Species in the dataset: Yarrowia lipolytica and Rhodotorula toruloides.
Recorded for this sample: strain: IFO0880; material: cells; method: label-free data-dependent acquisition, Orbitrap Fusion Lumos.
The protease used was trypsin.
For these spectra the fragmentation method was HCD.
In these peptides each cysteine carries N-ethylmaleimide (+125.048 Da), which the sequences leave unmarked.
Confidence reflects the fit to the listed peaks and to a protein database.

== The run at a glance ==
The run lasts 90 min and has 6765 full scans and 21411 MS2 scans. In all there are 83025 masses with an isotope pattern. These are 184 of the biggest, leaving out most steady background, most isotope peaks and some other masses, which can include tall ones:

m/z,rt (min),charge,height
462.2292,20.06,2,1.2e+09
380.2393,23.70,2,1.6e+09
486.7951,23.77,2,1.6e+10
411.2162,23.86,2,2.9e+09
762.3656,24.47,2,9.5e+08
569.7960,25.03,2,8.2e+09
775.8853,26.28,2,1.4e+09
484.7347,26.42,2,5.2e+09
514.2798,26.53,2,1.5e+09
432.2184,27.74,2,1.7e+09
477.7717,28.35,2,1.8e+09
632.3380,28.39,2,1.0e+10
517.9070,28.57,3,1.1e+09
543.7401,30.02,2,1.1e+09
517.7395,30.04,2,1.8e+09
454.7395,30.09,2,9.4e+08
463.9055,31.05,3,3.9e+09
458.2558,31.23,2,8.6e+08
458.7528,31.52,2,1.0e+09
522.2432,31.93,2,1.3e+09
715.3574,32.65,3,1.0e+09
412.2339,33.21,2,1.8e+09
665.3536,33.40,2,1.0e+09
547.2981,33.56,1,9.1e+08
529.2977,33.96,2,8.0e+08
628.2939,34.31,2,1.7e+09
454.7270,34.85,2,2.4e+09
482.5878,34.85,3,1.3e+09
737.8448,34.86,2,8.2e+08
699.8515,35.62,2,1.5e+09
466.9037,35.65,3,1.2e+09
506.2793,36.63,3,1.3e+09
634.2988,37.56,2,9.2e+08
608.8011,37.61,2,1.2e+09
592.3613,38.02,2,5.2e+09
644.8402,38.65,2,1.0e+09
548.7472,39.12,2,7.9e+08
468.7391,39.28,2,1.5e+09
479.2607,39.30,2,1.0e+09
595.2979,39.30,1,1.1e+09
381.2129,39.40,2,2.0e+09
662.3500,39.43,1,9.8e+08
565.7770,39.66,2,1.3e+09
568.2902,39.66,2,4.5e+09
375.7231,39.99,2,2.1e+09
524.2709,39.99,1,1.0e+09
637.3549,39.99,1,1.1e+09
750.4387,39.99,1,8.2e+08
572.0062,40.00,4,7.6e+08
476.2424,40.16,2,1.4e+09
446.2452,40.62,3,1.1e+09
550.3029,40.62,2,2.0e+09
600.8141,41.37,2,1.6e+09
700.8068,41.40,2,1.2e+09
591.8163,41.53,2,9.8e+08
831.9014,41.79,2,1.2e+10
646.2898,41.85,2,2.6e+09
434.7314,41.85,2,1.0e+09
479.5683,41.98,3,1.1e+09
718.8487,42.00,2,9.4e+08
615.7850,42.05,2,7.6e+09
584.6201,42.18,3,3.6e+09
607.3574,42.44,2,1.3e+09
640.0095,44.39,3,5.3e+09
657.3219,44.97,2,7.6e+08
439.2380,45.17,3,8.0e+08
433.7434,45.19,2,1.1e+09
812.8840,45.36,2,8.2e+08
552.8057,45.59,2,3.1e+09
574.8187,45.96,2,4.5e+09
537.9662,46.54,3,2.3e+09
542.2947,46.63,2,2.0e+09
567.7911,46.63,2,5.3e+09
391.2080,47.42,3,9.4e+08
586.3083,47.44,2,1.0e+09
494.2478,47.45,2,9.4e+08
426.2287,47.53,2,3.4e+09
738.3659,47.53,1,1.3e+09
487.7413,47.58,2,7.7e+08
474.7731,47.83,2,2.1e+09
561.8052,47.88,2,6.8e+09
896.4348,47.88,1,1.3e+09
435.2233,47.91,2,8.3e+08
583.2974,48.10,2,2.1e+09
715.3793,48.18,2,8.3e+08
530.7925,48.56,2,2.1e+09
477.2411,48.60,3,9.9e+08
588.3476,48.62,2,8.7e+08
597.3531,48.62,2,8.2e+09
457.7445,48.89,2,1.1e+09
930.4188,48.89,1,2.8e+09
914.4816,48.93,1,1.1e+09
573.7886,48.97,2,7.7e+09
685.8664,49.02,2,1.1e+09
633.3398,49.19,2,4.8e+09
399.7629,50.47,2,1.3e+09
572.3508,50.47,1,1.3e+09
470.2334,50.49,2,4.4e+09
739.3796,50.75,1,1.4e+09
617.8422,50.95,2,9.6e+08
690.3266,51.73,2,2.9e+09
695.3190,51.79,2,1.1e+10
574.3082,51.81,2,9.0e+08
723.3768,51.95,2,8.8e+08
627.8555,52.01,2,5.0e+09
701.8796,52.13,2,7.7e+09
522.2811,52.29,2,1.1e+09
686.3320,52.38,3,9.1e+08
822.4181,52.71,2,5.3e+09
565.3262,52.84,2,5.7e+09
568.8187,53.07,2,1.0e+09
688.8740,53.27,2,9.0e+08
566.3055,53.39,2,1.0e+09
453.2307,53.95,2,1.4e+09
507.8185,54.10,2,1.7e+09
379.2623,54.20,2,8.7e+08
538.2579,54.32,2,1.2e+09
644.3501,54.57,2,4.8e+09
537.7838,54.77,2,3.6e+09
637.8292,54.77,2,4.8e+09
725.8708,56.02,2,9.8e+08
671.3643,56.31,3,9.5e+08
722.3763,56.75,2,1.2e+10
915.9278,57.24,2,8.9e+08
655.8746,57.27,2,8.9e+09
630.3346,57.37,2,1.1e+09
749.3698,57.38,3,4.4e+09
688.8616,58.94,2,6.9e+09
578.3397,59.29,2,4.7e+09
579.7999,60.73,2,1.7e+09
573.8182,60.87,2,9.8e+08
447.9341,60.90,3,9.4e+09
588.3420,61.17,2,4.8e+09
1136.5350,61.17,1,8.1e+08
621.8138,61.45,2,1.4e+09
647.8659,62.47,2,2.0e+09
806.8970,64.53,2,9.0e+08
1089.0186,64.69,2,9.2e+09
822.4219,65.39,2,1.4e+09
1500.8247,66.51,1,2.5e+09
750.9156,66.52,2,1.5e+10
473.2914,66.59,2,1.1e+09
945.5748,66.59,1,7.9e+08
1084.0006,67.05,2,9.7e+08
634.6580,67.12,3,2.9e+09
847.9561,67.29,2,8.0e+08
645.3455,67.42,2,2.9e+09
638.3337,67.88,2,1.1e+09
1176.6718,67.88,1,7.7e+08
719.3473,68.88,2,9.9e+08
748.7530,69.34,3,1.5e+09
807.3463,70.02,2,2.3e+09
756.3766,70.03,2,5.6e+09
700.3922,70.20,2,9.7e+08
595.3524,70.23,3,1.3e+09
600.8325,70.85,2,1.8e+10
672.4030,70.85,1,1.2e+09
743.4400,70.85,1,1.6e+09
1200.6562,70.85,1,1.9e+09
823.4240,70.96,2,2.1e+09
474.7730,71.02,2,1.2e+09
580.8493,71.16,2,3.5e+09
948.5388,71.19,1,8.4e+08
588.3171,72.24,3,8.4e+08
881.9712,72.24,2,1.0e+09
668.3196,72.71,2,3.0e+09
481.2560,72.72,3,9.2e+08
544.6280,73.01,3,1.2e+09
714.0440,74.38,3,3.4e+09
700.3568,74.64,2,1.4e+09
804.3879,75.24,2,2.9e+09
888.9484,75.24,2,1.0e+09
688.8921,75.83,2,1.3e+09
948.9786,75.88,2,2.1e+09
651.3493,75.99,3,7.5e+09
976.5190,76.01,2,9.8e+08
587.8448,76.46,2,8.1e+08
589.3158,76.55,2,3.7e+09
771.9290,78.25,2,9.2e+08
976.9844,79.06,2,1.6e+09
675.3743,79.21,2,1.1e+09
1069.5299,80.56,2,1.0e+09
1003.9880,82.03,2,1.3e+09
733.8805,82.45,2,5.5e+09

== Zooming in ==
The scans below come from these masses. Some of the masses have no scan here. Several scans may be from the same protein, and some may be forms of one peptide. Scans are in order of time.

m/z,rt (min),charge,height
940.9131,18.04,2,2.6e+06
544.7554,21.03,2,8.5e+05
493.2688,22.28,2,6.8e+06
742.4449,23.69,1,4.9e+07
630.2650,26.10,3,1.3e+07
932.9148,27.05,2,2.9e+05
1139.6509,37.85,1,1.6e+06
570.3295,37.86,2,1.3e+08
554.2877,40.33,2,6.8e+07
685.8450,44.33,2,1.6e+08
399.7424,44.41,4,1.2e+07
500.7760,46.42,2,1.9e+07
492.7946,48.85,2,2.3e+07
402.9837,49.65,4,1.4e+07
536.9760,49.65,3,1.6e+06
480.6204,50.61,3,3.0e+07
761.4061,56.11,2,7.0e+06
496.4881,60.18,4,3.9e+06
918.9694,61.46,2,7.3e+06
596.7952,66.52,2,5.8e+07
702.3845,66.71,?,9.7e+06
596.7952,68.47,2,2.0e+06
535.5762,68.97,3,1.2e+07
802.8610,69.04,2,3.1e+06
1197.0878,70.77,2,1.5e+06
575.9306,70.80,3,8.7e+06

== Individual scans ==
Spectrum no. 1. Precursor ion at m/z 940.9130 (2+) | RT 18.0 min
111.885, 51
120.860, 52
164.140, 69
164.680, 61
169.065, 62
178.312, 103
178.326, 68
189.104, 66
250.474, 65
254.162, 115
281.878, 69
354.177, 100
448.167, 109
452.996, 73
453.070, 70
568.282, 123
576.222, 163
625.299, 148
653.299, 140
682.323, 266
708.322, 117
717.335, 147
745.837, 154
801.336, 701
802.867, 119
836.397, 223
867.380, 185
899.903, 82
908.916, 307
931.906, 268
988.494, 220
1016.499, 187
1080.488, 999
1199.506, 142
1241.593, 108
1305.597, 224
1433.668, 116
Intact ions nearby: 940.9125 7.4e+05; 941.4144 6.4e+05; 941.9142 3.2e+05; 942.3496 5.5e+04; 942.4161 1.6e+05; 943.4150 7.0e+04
Proposed peptide: RPQGEGGPGPM[+15.9949]PQQGGGEE
Reliability: 0.99
Marked peaks: 254.162 (b2) | 354.177 (int PQQ) | 448.167 (y5) | 568.282 (b5) | 576.222 (y6) | 625.299 (b6) | 653.299 (b13(2+)) | 682.323 (b7) | 708.322 (b14-H2O(2+)) | 717.335 (b14(2+)) | 745.837 (b15(2+)) | 801.336 (y8) | 802.867 (b17(2+)) | 836.397 (b9) | 867.380 (b18(2+)) | 908.916 (precursor-CH4SO(2+)) | 931.906 (precursor-H2O(2+)) | 1080.488 (b11) | 1199.506 (y12) | 1241.593 (b13-CH4SO) | 1305.597 (b13) | 1433.668 (b14)

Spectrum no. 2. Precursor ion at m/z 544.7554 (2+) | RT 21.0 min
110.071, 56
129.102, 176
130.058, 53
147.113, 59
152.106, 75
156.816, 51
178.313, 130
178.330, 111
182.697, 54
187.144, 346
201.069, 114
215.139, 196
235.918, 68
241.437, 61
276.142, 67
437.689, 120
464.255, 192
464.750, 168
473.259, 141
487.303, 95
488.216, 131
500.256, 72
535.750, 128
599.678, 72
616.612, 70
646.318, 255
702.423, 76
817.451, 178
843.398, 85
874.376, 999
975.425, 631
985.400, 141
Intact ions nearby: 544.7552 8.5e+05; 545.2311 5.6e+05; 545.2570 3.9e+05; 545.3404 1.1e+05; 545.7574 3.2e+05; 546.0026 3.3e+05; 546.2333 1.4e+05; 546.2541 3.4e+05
Proposed peptide: LTCNQQEK
Reliability: 0.95
Marked peaks: 129.102 (y1-H2O) | 147.113 (y1) | 187.144 (a2) | 215.139 (b2) | 437.689 (y6(2+)) | 488.216 (y7(2+)) | 535.750 (precursor-H2O(2+)) | 646.318 (y5) | 874.376 (y6) | 975.425 (y7)

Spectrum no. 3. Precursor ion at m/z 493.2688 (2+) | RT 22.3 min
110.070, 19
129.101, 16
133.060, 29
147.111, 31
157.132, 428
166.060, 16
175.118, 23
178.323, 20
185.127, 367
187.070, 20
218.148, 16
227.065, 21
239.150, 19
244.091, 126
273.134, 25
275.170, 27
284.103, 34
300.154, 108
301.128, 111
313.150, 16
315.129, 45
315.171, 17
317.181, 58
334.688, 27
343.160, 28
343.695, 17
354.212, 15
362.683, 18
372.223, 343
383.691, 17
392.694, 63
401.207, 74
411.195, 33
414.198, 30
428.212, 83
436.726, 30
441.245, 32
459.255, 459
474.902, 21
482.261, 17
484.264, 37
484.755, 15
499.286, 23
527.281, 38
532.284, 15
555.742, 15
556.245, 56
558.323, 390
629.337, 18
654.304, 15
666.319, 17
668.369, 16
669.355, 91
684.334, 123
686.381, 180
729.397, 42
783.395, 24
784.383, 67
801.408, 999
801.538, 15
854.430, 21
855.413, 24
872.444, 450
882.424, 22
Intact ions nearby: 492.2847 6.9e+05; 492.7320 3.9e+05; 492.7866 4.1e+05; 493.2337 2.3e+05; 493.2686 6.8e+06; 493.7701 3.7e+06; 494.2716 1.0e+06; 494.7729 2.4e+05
Proposed peptide: LADQVSPGAK
Reliability: 0.99
Marked peaks: 129.101 (y1-H2O) | 147.111 (y1) | 157.132 (a2) | 185.127 (b2) | 187.070 (int AD) | 218.148 (y2) | 244.091 (int DQ) | 275.170 (y3) | 300.154 (b3) | 313.150 (int SPGA) | 315.129 (int ADQ) | 334.688 (y7-H2O(2+)) | 343.160 (int DQV) | 343.695 (y7(2+)) | 354.212 (y4-H2O) | 372.223 (y4) | 392.694 (y8-NH3(2+)) | 401.207 (y8(2+)) | 414.198 (int ADQV) | 428.212 (b4) | 436.726 (y9(2+)) | 441.245 (y5-H2O) | 459.255 (y5) | 484.264 (precursor-H2O(2+)) | 484.755 (precursor-NH3(2+)) | 499.286 (a5) | 527.281 (b5) | 558.323 (y6) | 668.369 (y7-H2O) | 669.355 (y7-NH3) | 686.381 (y7) | 783.395 (y8-H2O) | 784.383 (y8-NH3) | 801.408 (y8) | 854.430 (y9-H2O) | 855.413 (y9-NH3) | 872.444 (y9)

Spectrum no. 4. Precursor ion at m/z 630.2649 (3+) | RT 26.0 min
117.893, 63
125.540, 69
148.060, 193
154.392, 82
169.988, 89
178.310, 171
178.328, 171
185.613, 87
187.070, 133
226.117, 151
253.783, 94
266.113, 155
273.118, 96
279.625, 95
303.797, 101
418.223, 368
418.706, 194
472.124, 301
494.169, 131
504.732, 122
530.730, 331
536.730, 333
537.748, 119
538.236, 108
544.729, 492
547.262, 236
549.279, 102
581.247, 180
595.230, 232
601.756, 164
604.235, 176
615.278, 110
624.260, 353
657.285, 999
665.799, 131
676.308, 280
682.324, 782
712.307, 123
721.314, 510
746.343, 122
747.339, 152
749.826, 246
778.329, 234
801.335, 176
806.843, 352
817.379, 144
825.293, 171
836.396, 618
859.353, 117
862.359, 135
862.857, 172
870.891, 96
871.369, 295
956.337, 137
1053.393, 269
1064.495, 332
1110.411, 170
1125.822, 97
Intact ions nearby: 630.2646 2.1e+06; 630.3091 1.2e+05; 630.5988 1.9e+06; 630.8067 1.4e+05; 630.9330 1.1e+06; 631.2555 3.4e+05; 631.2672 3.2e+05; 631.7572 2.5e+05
Proposed peptide: unknown

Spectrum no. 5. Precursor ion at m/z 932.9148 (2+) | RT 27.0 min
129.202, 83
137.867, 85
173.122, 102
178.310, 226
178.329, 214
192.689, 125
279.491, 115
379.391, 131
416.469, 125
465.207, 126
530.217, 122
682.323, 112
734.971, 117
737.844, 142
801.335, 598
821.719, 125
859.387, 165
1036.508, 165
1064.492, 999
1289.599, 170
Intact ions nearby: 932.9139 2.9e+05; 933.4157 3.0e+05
Against scan 1, the neutral mass is about 16.00 Da lighter. Recurring here: scan 1's b7 and y8. Shifted by that mass, divided by the ion's charge: that scan's b11 to 1064.492, b13 to 1289.599, b15(2+) to 737.844, b18(2+) to 859.387.
Proposed peptide: RPQGEGGPGPMPQQGGGEE
Reliability: 0.90
Marked peaks: 682.323 (b7) | 737.844 (b15(2+)) | 801.335 (y8) | 859.387 (b18(2+)) | 1064.492 (b11) | 1289.599 (b13)

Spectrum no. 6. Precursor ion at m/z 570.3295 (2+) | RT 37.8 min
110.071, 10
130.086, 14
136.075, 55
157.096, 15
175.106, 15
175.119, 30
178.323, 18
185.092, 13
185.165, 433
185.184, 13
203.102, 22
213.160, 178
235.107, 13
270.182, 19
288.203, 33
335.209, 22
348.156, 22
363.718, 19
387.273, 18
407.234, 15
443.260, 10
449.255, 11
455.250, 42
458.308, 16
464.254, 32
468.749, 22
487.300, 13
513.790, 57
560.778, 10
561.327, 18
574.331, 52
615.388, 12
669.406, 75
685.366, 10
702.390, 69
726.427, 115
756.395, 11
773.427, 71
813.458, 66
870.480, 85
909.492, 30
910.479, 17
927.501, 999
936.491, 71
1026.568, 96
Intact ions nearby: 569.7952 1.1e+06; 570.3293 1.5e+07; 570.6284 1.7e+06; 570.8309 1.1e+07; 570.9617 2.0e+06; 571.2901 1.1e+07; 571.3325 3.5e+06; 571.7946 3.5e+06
Proposed peptide: IVGGSGPNAVIR
Reliability: 0.99
Marked peaks: 157.096 (int VG) | 175.119 (y1) | 185.165 (a2) | 213.160 (b2) | 270.182 (b3) | 288.203 (y2) | 335.209 (y6(2+)) | 363.718 (y7(2+)) | 387.273 (y3) | 407.234 (y8(2+)) | 455.250 (y10-H2O(2+)) | 458.308 (y4) | 464.254 (y10(2+)) | 513.790 (y11(2+)) | 561.327 (precursor-H2O(2+)) | 669.406 (y6) | 726.427 (y7) | 813.458 (y8) | 870.480 (y9) | 909.492 (y10-H2O) | 910.479 (y10-NH3) | 927.501 (y10) | 1026.568 (y11)

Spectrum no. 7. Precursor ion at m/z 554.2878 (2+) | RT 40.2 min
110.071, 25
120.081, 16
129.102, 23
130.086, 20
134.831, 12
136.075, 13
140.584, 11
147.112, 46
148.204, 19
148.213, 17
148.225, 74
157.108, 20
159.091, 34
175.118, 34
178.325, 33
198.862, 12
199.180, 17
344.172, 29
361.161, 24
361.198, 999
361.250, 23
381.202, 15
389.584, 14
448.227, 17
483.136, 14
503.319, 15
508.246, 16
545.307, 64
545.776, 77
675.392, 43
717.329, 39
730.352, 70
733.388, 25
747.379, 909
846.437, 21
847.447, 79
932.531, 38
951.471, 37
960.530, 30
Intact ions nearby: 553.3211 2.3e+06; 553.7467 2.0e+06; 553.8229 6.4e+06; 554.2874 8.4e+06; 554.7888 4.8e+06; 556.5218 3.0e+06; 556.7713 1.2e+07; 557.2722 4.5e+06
Proposed peptide: RGFVGETWR
Reliability: 0.50
Competing matches: RYQLADWR (confidence 0.15)
Marked peaks (first sequence): 120.081 (Imm-F) | 157.108 (y1-H2O) | 159.091 (Imm-W) | 175.118 (y1) | 344.172 (b3-NH3) | 361.198 (b3) | 545.776 (precursor-NH3(2+)) | 730.352 (b7-NH3) | 747.379 (b7) | 951.471 (y8)

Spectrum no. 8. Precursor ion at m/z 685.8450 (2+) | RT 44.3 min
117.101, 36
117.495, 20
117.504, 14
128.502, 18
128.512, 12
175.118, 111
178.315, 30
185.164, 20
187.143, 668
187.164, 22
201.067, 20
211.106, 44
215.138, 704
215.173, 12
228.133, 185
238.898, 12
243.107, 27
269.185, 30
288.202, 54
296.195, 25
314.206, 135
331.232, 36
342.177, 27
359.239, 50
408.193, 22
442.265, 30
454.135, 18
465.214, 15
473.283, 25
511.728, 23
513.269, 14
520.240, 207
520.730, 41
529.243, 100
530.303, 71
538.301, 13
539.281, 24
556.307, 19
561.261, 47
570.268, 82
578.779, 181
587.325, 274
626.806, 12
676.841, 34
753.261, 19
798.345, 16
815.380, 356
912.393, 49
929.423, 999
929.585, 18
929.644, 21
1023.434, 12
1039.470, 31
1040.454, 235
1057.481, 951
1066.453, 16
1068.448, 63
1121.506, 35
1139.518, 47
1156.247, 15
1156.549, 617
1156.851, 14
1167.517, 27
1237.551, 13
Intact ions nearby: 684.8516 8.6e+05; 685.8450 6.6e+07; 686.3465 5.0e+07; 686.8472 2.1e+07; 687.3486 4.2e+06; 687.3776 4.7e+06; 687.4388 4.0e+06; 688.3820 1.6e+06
Proposed peptide: TLVQNCGGNAIR
Reliability: 0.99
Marked peaks: 175.118 (y1) | 187.143 (a2) | 215.138 (b2) | 228.133 (int VQ) | 243.107 (int QN) | 288.202 (y2) | 296.195 (b3-H2O) | 314.206 (b3) | 342.177 (int VQN) | 359.239 (y3) | 408.193 (y7(2+)) | 442.265 (b4) | 465.214 (y8(2+)) | 473.283 (y4) | 520.730 (y9-NH3(2+)) | 529.243 (y9(2+)) | 530.303 (y5) | 538.301 (b5-H2O) | 539.281 (b5-NH3) | 556.307 (b5) | 570.268 (y10-NH3(2+)) | 578.779 (y10(2+)) | 587.325 (y6) | 626.806 (y11-NH3(2+)) | 676.841 (precursor-H2O(2+)) | 815.380 (y7) | 912.393 (y8-NH3) | 929.423 (y8) | 1040.454 (y9-NH3) | 1057.481 (y9) | 1066.453 (b10-NH3) | 1139.518 (y10-NH3) | 1156.549 (y10)

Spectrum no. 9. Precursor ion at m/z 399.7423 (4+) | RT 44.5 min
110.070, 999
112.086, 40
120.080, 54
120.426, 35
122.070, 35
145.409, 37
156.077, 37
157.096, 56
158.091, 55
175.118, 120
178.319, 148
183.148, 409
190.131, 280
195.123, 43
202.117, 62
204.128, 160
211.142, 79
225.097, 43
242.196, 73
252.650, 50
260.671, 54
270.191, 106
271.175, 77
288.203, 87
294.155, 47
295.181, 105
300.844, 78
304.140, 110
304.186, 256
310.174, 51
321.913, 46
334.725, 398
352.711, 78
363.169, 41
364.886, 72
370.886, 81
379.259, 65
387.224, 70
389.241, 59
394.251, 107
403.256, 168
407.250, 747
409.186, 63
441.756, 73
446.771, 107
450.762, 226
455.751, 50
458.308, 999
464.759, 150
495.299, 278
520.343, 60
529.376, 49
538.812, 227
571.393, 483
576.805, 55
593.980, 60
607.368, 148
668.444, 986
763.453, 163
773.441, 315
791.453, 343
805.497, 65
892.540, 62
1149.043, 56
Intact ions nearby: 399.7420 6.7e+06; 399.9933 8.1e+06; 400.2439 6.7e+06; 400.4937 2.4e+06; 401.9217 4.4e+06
Proposed peptide: RLHLSPSHPIGILR
Reliability: 0.99
Marked peaks: 110.070 (Imm-H) | 112.086 (Imm-R-NH3) | 158.091 (y1-NH3) | 175.118 (y1) | 183.148 (int PI-CO) | 195.123 (b3-H2O(2+)) | 204.128 (b3(2+)) | 211.142 (int PI) | 225.097 (int SH) | 242.196 (a2) | 260.671 (b4(2+)) | 270.191 (b2) | 271.175 (y2-NH3) | 288.203 (y2) | 295.181 (b5-H2O(2+)) | 304.186 (b5(2+)) | 310.174 (b8(3+)) | 334.725 (y6(2+)) | 352.711 (b6(2+)) | 379.259 (a3) | 387.224 (b7-H2O(2+)) | 389.241 (b3-H2O) | 403.256 (y7(2+)) | 407.250 (b3) | 409.186 (int SPSH) | 446.771 (y8(2+)) | 455.751 (b8-H2O(2+)) | 458.308 (y4) | 464.759 (b8(2+)) | 495.299 (y9(2+)) | 538.812 (y10(2+)) | 571.393 (y5) | 607.368 (b5) | 668.444 (y6) | 763.453 (a7) | 773.441 (b7-H2O) | 791.453 (b7) | 805.497 (y7) | 892.540 (y8)

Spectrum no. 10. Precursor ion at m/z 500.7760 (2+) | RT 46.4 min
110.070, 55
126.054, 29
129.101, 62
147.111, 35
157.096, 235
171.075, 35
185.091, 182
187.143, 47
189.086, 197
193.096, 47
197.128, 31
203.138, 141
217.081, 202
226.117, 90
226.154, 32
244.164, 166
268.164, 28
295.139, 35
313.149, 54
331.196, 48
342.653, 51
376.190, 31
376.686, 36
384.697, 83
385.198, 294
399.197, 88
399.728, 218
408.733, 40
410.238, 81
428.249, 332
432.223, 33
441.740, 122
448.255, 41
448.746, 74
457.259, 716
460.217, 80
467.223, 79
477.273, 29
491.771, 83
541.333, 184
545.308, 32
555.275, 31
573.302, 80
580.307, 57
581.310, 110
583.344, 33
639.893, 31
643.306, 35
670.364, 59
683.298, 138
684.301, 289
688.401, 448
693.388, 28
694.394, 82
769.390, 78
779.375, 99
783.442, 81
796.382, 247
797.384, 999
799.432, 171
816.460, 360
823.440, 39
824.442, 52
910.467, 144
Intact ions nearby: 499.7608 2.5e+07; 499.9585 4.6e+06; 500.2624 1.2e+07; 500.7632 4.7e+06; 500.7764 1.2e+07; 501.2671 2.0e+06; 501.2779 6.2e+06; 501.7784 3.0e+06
Proposed peptide: SPQFLPSPK
Reliability: 0.99
Marked peaks: 129.101 (y1-H2O) | 147.111 (y1) | 157.096 (a2) | 185.091 (b2) | 226.117 (int PQ) | 226.154 (y2-H2O) | 244.164 (y2) | 295.139 (b3-H2O) | 313.149 (b3) | 331.196 (y3) | 399.728 (y7-H2O(2+)) | 408.733 (y7(2+)) | 410.238 (y4-H2O) | 428.249 (y4) | 432.223 (a4) | 448.255 (y8-H2O(2+)) | 448.746 (y8-NH3(2+)) | 457.259 (y8(2+)) | 460.217 (b4) | 491.771 (precursor-H2O(2+)) | 541.333 (y5) | 545.308 (a5) | 573.302 (b5) | 688.401 (y6) | 799.432 (y7-NH3) | 816.460 (y7)

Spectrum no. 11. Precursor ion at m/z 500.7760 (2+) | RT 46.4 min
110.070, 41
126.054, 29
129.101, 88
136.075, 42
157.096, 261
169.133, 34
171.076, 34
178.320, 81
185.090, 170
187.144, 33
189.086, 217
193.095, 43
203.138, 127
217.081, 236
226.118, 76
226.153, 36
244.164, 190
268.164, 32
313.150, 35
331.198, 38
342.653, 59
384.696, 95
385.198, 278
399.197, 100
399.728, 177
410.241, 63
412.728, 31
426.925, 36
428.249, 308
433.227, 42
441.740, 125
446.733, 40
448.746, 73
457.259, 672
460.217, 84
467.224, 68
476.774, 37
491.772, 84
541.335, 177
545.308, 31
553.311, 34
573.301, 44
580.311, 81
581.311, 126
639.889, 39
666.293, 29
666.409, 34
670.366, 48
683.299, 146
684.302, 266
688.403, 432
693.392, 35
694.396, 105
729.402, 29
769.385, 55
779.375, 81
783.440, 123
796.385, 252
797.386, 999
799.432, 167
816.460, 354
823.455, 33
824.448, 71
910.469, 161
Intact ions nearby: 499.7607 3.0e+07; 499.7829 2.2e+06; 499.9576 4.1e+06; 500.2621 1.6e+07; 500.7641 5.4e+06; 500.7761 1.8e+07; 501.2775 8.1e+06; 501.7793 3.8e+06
The same precursor as scan 10 and at about the same time. Recurring here: that scan's b5, y2, y3, y4, y5, y6, y7 and y8(2+).
Proposed peptide: SPQFLPSPK
Reliability: 0.99
Marked peaks: 129.101 (y1-H2O) | 157.096 (a2) | 185.090 (b2) | 226.118 (int PQ) | 226.153 (y2-H2O) | 244.164 (y2) | 313.150 (b3) | 331.198 (y3) | 399.728 (y7-H2O(2+)) | 410.241 (y4-H2O) | 428.249 (y4) | 448.746 (y8-NH3(2+)) | 457.259 (y8(2+)) | 460.217 (b4) | 491.772 (precursor-H2O(2+)) | 541.335 (y5) | 545.308 (a5) | 573.301 (b5) | 688.403 (y6) | 799.432 (y7-NH3) | 816.460 (y7)

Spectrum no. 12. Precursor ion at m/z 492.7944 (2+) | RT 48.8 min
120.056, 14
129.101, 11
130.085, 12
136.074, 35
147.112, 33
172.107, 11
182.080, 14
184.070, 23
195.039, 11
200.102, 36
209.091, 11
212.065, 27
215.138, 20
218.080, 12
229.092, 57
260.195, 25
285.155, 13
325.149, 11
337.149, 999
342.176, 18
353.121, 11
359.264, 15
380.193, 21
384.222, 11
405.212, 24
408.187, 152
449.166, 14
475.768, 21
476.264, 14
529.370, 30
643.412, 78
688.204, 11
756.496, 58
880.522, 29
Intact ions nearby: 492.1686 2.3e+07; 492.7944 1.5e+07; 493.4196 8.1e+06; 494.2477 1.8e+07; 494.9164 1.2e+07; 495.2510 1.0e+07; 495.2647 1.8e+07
Proposed peptide: NNLNGLVLK
Reliability: 0.99
Marked peaks: 129.101 (y1-H2O) | 130.085 (y1-NH3) | 147.112 (y1) | 212.065 (b2-NH3) | 229.092 (b2) | 260.195 (y2) | 325.149 (b3-NH3) | 342.176 (b3) | 359.264 (y3) | 529.370 (y5) | 643.412 (y6) | 756.496 (y7)

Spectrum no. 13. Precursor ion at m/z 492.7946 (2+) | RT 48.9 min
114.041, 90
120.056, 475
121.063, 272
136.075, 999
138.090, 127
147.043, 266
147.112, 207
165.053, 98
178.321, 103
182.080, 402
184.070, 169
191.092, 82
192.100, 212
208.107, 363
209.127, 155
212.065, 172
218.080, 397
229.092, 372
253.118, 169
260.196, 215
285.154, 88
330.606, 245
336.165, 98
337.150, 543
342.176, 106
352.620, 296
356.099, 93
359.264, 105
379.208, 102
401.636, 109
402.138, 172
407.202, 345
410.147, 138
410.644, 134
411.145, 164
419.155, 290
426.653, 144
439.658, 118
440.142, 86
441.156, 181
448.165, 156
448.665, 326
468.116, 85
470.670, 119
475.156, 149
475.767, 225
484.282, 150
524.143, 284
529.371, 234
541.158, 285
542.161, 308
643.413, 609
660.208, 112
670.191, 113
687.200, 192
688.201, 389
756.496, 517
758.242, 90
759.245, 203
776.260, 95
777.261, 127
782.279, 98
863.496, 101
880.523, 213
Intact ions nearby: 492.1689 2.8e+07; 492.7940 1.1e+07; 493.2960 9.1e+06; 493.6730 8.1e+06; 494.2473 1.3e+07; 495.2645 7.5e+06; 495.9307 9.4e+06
The same precursor as scan 12 and at about the same time. The peaks in common include that scan's b2, b3, y1, y2, y3, y5, y6 and y7.
Proposed peptide: NNLNGLVLK
Reliability: 0.99
Marked peaks: 147.112 (y1) | 212.065 (b2-NH3) | 229.092 (b2) | 260.196 (y2) | 342.176 (b3) | 359.264 (y3) | 484.282 (precursor-NH3(2+)) | 529.371 (y5) | 643.413 (y6) | 756.496 (y7)

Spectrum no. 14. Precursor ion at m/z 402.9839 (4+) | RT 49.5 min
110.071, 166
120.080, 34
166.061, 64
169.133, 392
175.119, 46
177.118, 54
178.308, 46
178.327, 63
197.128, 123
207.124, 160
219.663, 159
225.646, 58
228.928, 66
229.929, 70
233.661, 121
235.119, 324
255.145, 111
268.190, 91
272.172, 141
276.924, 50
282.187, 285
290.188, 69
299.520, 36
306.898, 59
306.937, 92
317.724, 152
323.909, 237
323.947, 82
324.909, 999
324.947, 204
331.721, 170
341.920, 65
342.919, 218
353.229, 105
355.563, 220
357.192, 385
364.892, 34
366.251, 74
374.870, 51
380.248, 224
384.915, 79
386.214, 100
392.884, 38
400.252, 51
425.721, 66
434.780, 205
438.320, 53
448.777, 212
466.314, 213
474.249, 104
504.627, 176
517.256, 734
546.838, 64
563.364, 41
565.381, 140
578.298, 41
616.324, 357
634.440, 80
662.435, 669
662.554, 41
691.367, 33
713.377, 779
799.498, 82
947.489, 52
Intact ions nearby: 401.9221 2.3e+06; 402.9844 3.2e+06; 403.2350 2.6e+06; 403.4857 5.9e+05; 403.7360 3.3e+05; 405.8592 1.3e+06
Proposed peptide: PVRIPVPHPVMNPR
Reliability: 0.99
Marked peaks: 110.071 (Imm-H) | 169.133 (a2) | 175.119 (y1) | 177.118 (b3(2+)) | 197.128 (b2) | 207.124 (int PH-CO) | 233.661 (b4(2+)) | 235.119 (int PH) | 255.145 (y2-NH3) | 272.172 (y2) | 282.187 (b5(2+)) | 299.520 (b8(3+)) | 331.721 (b6(2+)) | 353.229 (b3) | 357.192 (y6(2+)) | 364.892 (b10(3+)) | 380.248 (b7(2+)) | 386.214 (y3) | 425.721 (y7(2+)) | 438.320 (a4) | 448.777 (b8(2+)) | 466.314 (b4) | 474.249 (y8(2+)) | 504.627 (y13(3+)) | 517.256 (y4) | 546.838 (b10(2+)) | 563.364 (b5) | 616.324 (y5) | 634.440 (a6) | 662.435 (b6) | 713.377 (y6) | 947.489 (y8)

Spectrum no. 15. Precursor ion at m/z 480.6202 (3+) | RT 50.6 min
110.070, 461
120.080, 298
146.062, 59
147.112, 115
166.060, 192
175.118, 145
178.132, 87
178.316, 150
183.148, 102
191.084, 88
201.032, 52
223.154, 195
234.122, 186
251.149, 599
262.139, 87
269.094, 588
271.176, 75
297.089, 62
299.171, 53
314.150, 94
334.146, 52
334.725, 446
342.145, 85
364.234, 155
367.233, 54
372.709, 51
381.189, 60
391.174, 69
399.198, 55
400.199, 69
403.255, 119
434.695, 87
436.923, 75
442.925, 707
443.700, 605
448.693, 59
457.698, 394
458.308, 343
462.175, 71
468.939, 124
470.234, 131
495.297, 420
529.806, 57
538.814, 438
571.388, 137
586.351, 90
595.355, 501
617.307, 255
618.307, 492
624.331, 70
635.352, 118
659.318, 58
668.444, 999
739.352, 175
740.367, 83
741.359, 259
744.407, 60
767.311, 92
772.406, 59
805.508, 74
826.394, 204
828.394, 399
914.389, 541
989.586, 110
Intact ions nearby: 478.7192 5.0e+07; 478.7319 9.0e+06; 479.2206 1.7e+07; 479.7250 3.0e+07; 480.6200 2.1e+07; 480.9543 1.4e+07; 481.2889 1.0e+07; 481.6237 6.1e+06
Relative to scan 9, this peptide measures about 156.10 Da lighter. Recurring here: that scan's y4, y5, y6, y6(2+), y7, y7(2+), y9(2+) and y10(2+). Moved by the same mass: that scan's b3 to 251.149 (b2 here), b7 to 635.352 (b6 here).
Proposed peptide: LHLSPSHPIGILR
Reliability: 0.99
Marked peaks: 110.070 (Imm-H) | 175.118 (y1) | 223.154 (a2) | 251.149 (b2) | 271.176 (y2-NH3) | 334.725 (y6(2+)) | 364.234 (b3) | 403.255 (y7(2+)) | 442.925 (y12(3+)) | 458.308 (y4) | 495.297 (y9(2+)) | 529.806 (y10-H2O(2+)) | 538.814 (y10(2+)) | 571.388 (y5) | 586.351 (y11-H2O(2+)) | 595.355 (y11(2+)) | 635.352 (b6) | 668.444 (y6) | 772.406 (b7) | 805.508 (y7) | 989.586 (y9)

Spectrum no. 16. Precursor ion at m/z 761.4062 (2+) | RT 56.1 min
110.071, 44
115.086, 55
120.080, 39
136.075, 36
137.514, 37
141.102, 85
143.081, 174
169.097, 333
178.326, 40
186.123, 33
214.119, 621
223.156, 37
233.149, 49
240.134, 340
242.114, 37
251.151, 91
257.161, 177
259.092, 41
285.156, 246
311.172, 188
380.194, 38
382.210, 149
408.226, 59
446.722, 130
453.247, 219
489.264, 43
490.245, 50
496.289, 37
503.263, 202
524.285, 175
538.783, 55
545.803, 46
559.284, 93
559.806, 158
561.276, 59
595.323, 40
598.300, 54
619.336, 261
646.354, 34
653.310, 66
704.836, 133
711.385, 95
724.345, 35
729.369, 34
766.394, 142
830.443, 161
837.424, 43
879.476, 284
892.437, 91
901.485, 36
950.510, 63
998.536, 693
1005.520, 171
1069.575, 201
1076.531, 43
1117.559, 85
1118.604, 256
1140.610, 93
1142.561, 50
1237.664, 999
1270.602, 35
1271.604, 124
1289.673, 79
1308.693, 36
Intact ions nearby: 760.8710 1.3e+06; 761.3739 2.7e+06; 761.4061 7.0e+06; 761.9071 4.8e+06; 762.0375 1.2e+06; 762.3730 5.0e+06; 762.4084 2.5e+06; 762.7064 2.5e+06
Proposed peptide: AAAAPAAPAPSHYLIT
Reliability: 0.99
Marked peaks: 110.071 (Imm-H) | 115.086 (a2) | 136.075 (Imm-Y) | 141.102 (int AP-CO) | 143.081 (b2) | 169.097 (int AP) | 186.123 (a3) | 214.119 (b3) | 233.149 (y2) | 240.134 (int AAP) | 257.161 (a4) | 285.156 (b4) | 311.172 (int AAAP) | 382.210 (b5) | 408.226 (int PAAPA) | 453.247 (b6) | 490.245 (int PAPSH) | 496.289 (a7) | 524.285 (b7) | 598.300 (int PSHYL) | 619.336 (y12(2+)) | 646.354 (y5) | 653.310 (int PAPSHY) | 711.385 (int PSHYLI) | 830.443 (y7) | 901.485 (y8) | 998.536 (y9) | 1069.575 (y10) | 1140.610 (y11) | 1237.664 (y12) | 1289.673 (b14) | 1308.693 (y13)

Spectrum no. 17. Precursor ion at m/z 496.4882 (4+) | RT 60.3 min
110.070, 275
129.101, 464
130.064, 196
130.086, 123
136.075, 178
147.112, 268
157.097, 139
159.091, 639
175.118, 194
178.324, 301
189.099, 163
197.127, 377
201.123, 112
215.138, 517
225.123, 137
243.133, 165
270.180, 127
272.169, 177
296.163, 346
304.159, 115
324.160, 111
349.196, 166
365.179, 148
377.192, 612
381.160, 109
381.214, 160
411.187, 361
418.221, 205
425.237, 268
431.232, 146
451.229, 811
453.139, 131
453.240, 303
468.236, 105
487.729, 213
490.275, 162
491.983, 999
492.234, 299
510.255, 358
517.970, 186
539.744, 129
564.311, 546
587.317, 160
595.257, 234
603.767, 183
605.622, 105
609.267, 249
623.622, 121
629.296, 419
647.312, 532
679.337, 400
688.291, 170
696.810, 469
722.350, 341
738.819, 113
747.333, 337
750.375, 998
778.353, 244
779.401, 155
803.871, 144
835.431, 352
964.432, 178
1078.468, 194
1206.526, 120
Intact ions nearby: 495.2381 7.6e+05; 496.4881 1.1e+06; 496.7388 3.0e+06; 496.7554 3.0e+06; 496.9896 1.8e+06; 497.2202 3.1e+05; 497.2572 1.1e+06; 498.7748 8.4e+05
Proposed peptide: PAAHLTWQNWMHEYAK
Reliability: 0.99
Marked peaks: 110.070 (Imm-H) | 129.101 (y1-H2O) | 130.086 (y1-NH3) | 136.075 (Imm-Y) | 147.112 (y1) | 159.091 (Imm-W) | 189.099 (b4(2+)) | 197.127 (int LT-H2O) | 201.123 (y2-NH3) | 215.138 (int LT) | 296.163 (b6(2+)) | 324.160 (y5(2+)) | 349.196 (a4) | 377.192 (b4) | 381.214 (y3) | 453.240 (b8(2+)) | 490.275 (b5) | 491.983 (precursor-H2O(4+)) | 492.234 (precursor-NH3(4+)) | 510.255 (y4) | 539.744 (y8(2+)) | 595.257 (y9-NH3(2+)) | 603.767 (y9(2+)) | 605.622 (y14(3+)) | 629.296 (y15(3+)) | 647.312 (y5) | 688.291 (y10-NH3(2+)) | 696.810 (y10(2+)) | 738.819 (y11-NH3(2+)) | 747.333 (y11(2+)) | 778.353 (y6) | 803.871 (y12(2+)) | 964.432 (y7) | 1078.468 (y8) | 1206.526 (y9)

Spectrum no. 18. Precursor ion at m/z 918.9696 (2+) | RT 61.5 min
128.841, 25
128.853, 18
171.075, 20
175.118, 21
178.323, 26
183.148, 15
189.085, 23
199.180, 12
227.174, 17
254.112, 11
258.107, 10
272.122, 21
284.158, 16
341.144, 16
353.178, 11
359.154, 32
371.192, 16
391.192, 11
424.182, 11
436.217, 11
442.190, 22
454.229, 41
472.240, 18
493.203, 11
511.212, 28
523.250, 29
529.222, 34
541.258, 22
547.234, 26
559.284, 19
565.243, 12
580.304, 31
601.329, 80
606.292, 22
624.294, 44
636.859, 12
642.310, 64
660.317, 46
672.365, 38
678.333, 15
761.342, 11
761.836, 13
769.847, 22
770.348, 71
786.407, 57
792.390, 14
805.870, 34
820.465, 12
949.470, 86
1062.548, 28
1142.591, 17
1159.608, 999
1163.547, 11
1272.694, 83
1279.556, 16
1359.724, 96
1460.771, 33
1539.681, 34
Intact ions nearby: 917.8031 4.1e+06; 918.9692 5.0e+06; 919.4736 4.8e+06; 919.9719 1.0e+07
Proposed peptide: TSTSTSLPIYNAPLSER
Reliability: 0.99
Marked peaks: 171.075 (b2-H2O) | 175.118 (y1) | 189.085 (b2) | 272.122 (b3-H2O) | 359.154 (b4-H2O) | 391.192 (y3) | 547.234 (b6-H2O) | 559.284 (int PIYNA) | 565.243 (b6) | 580.304 (y10(2+)) | 601.329 (y5) | 660.317 (b7-H2O) | 672.365 (y6) | 678.333 (b7) | 786.407 (y7) | 949.470 (y8) | 1062.548 (y9) | 1142.591 (y10-NH3) | 1159.608 (y10) | 1272.694 (y11) | 1359.724 (y12) | 1460.771 (y13)

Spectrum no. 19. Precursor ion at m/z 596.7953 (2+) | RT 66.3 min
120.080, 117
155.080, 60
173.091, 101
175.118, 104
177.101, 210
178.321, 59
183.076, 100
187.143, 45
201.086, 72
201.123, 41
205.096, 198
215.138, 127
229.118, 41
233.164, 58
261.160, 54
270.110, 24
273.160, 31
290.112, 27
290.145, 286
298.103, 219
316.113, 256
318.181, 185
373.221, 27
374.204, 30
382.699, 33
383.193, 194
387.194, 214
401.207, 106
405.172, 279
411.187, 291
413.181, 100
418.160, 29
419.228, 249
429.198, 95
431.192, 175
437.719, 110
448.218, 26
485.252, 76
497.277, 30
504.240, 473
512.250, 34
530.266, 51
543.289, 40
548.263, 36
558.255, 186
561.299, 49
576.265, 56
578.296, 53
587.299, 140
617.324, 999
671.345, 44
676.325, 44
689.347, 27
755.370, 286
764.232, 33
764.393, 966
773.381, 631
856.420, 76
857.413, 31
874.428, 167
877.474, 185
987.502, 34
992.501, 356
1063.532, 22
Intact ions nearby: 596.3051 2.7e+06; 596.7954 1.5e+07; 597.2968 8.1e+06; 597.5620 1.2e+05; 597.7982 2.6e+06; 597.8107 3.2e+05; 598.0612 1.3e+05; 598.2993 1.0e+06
Proposed peptide: EADLFLVDDR
Reliability: 0.99
Marked peaks: 120.080 (Imm-F) | 173.091 (a2) | 175.118 (y1) | 183.076 (b2-H2O) | 201.086 (b2) | 201.123 (int DL-CO) | 229.118 (int DL) | 233.164 (int LF-CO) | 261.160 (int LF) | 290.145 (y2) | 298.103 (b3-H2O) | 316.113 (b3) | 382.699 (y6(2+)) | 405.172 (y3) | 411.187 (b4-H2O) | 429.198 (b4) | 504.240 (y4) | 558.255 (b5-H2O) | 576.265 (b5) | 617.324 (y5) | 671.345 (b6-H2O) | 689.347 (b6) | 764.393 (y6) | 877.474 (y7) | 992.501 (y8) | 1063.532 (y9)

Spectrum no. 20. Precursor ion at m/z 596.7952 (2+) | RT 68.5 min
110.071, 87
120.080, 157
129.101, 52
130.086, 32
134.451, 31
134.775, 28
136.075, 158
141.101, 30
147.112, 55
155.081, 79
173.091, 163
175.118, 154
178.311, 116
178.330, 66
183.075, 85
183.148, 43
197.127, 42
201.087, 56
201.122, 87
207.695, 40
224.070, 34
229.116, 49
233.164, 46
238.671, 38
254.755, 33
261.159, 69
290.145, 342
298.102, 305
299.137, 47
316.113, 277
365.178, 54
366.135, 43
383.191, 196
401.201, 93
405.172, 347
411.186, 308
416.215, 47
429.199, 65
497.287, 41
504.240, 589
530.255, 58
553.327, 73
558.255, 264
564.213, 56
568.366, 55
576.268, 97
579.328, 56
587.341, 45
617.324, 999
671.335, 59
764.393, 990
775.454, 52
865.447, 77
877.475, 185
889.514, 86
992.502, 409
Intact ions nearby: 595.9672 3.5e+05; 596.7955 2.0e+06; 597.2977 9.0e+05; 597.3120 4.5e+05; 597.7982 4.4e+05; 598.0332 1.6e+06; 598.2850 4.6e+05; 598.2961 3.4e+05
The same precursor as scan 19, but 2 min later. The peaks in common include scan 19's y1, y2, y3, y4, y5, y6, y7 and y8.
Proposed peptide: EADLFLVDDR
Reliability: 0.99
Marked peaks: 120.080 (Imm-F) | 173.091 (a2) | 175.118 (y1) | 183.075 (b2-H2O) | 201.087 (b2) | 201.122 (int DL-CO) | 229.116 (int DL) | 233.164 (int LF-CO) | 261.159 (int LF) | 290.145 (y2) | 298.102 (b3-H2O) | 316.113 (b3) | 401.201 (a4) | 405.172 (y3) | 411.186 (b4-H2O) | 429.199 (b4) | 504.240 (y4) | 558.255 (b5-H2O) | 576.268 (b5) | 617.324 (y5) | 671.335 (b6-H2O) | 764.393 (y6) | 877.475 (y7) | 992.502 (y8)

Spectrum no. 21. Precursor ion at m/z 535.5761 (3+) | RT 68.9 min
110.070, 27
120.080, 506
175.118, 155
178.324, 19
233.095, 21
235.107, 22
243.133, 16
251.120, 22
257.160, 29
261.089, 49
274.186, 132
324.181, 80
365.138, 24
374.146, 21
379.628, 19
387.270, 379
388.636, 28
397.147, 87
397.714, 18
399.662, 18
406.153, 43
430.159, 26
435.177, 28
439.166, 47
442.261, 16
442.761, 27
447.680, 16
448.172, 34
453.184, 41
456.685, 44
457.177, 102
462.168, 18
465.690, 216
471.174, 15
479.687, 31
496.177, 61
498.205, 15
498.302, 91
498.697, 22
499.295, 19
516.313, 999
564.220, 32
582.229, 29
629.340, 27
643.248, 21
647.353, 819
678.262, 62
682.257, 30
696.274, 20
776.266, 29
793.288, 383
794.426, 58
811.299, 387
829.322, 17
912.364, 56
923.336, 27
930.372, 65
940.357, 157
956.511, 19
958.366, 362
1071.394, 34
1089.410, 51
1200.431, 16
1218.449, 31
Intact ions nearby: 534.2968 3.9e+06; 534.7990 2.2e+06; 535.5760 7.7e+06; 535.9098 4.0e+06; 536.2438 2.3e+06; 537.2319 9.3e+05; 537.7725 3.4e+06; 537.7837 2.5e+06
Proposed peptide: EWHENDFMELVR
Reliability: 0.99
Marked peaks: 110.070 (Imm-H) | 120.080 (Imm-F) | 175.118 (y1) | 233.095 (int ME-CO) | 243.133 (int EL) | 257.160 (y2-NH3) | 261.089 (int ME) | 274.186 (y2) | 324.181 (y5(2+)) | 387.270 (y3) | 397.147 (b6-H2O(2+)) | 397.714 (y6(2+)) | 406.153 (b6(2+)) | 435.177 (b3-H2O) | 453.184 (b3) | 471.174 (b7-NH3(2+)) | 479.687 (b7(2+)) | 496.177 (int HEND) | 498.302 (y4-H2O) | 516.313 (y4) | 564.220 (b4-H2O) | 582.229 (b4) | 629.340 (y5-H2O) | 647.353 (y5) | 678.262 (b5-H2O) | 696.274 (b5) | 793.288 (b6-H2O) | 794.426 (y6) | 811.299 (b6) | 930.372 (a7) | 940.357 (b7-H2O) | 958.366 (b7) | 1071.394 (b8-H2O) | 1089.410 (b8) | 1200.431 (b9-H2O) | 1218.449 (b9)

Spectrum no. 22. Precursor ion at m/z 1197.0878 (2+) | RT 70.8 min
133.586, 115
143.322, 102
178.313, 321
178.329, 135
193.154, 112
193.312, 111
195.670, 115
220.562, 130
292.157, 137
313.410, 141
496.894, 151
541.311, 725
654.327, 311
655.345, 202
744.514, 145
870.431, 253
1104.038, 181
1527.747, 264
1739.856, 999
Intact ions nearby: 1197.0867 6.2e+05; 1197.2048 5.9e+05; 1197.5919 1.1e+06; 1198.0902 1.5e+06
Proposed peptide: WPELQPDGGETNLSTLNPPATR
Reliability: 0.60
Marked peaks: 541.311 (y5) | 654.327 (b5) | 655.345 (y6) | 870.431 (y17(2+)) | 1104.038 (y21(2+)) | 1527.747 (y15) | 1739.856 (y17)

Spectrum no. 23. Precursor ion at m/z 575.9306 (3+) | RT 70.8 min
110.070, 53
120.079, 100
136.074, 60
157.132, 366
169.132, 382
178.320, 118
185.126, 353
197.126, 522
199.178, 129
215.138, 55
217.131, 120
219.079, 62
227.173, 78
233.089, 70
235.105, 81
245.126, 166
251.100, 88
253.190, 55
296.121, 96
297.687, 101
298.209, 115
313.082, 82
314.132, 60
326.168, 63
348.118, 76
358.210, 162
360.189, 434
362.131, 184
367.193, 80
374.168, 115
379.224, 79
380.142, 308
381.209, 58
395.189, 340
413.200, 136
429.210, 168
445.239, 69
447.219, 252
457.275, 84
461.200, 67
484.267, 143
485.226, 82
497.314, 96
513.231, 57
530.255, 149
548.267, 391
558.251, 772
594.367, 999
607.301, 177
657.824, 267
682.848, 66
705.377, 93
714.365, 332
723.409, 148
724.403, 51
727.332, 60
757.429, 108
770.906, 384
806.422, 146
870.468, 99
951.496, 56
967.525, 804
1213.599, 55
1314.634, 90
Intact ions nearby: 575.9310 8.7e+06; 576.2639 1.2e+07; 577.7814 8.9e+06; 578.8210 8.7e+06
Proposed peptide: unassigned

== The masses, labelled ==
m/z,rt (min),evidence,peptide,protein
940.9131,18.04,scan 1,RPQGEGGPGPM[+15.9949]PQQGGGEE,T-complex protein 1 subunit gamma (A0A2T0A4M0)
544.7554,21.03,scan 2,LTCNQQEK,Chromatin remodelling complex Rsc7/Swp82 subunit-domain containing protein (A0A2T0A217)
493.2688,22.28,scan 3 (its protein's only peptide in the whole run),LADQVSPGAK,polynucleotide adenylyltransferase (A0A0K3CP47) (rests on one peptide)
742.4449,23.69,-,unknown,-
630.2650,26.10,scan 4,unknown,-
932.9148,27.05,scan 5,RPQGEGGPGPMPQQGGGEE,T-complex protein 1 subunit gamma (A0A2T0A4M0)
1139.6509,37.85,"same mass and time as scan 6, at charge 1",IVGGSGPNAVIR,Proteophosphoglycan ppg4 (A0A0K3CR01)
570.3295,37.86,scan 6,IVGGSGPNAVIR,Proteophosphoglycan ppg4 (A0A0K3CR01)
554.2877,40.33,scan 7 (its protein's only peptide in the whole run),RGFVGETWR (uncertain),"Pyroglutamyl-peptidase (A0A511KEY5), if the peptide is right (rests on one peptide)"
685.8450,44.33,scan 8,TLVQNCGGNAIR,T-complex protein 1 subunit gamma (A0A2T0A4M0)
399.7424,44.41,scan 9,RLHLSPSHPIGILR,"Phenylalanine--tRNA ligase, mitochondrial (A0A0K3CCH3)"
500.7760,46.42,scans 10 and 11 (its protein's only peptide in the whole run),SPQFLPSPK,Uncharacterized protein (A0A2T0A222) (rests on one peptide)
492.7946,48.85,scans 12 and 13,NNLNGLVLK,"Phenylalanine--tRNA ligase, mitochondrial (A0A0K3CCH3)"
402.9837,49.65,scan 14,PVRIPVPHPVMNPR,BY PROTMAP: gi|472585733|gb|EMS23284.1| ribosomal protein L1 superfamily protein [Rhodosporidium toruloides NP11] gi|647400578|emb|CDR46175.1| RHTO0S12e01244g1_1 [Rhodosporidium toruloides] (A0A0K3CQR5)
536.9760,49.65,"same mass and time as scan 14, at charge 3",PVRIPVPHPVMNPR,BY PROTMAP: gi|472585733|gb|EMS23284.1| ribosomal protein L1 superfamily protein [Rhodosporidium toruloides NP11] gi|647400578|emb|CDR46175.1| RHTO0S12e01244g1_1 [Rhodosporidium toruloides] (A0A0K3CQR5)
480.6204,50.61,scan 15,LHLSPSHPIGILR,"Phenylalanine--tRNA ligase, mitochondrial (A0A0K3CCH3)"
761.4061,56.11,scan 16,AAAAPAAPAPSHYLIT,Proteophosphoglycan ppg4 (A0A0K3CR01)
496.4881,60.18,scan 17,PAAHLTWQNWMHEYAK,Chromatin remodelling complex Rsc7/Swp82 subunit-domain containing protein (A0A2T0A217)
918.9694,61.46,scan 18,TSTSTSLPIYNAPLSER,BY PROTMAP: gi|472585733|gb|EMS23284.1| ribosomal protein L1 superfamily protein [Rhodosporidium toruloides NP11] gi|647400578|emb|CDR46175.1| RHTO0S12e01244g1_1 [Rhodosporidium toruloides] (A0A0K3CQR5)
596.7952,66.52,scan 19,EADLFLVDDR,BY PROTMAP: gi|472585733|gb|EMS23284.1| ribosomal protein L1 superfamily protein [Rhodosporidium toruloides NP11] gi|647400578|emb|CDR46175.1| RHTO0S12e01244g1_1 [Rhodosporidium toruloides] (A0A0K3CQR5)
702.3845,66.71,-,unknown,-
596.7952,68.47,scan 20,EADLFLVDDR,BY PROTMAP: gi|472585733|gb|EMS23284.1| ribosomal protein L1 superfamily protein [Rhodosporidium toruloides NP11] gi|647400578|emb|CDR46175.1| RHTO0S12e01244g1_1 [Rhodosporidium toruloides] (A0A0K3CQR5)
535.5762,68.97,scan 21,EWHENDFMELVR,"Phenylalanine--tRNA ligase, mitochondrial (A0A0K3CCH3)"
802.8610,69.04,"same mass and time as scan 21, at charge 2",EWHENDFMELVR,"Phenylalanine--tRNA ligase, mitochondrial (A0A0K3CCH3)"
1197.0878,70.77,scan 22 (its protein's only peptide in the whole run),WPELQPDGGETNLSTLNPPATR (uncertain),"BY PROTMAP: gi|342319129|gb|EGU11080.1| Aldo-keto reductase [Rhodotorula glutinis ATCC 204091] (A0A0K3CB18), if the peptide is right (rests on one peptide)"
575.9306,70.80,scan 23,unknown,-

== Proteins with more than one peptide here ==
- Scans 1, 5 and 8: 2 peptides of T-complex protein 1 subunit gamma (AAT19DRAFT_15715, A0A2T0A4M0). These scans cover residues 448-459 and 524-542 of its 542 residues.
- Scans 2 and 17: 2 peptides of Chromatin remodelling complex Rsc7/Swp82 subunit-domain containing protein (AAT19DRAFT_9381, A0A2T0A217). These scans cover residues 144-151 and 293-308 of its 553 residues.
- Scans 6 and 16: 2 peptides of Proteophosphoglycan ppg4 (FGENESH: predicted gene_15.32, A0A0K3CR01). These scans cover residues 56-71 and 151-162 of its 184 residues.
- Scans 9, 12, 13, 15 and 21: 4 peptides of Phenylalanine--tRNA ligase, mitochondrial (FGENESH: predicted gene_3.572, A0A0K3CCH3). These scans cover residues 98-111, 270-278 and 409-420 of its 484 residues.
- Scans 14, 18, 19 and 20: 3 peptides of BY PROTMAP: gi|472585733|gb|EMS23284.1| ribosomal protein L1 superfamily protein [Rhodosporidium toruloides NP11] gi|647400578|emb|CDR46175.1| RHTO0S12e01244g1_1 [Rhodosporidium toruloides] (FGENESH: predicted gene_14.206, A0A0K3CQR5). These scans cover residues 95-108, 160-169 and 267-283 of its 389 residues.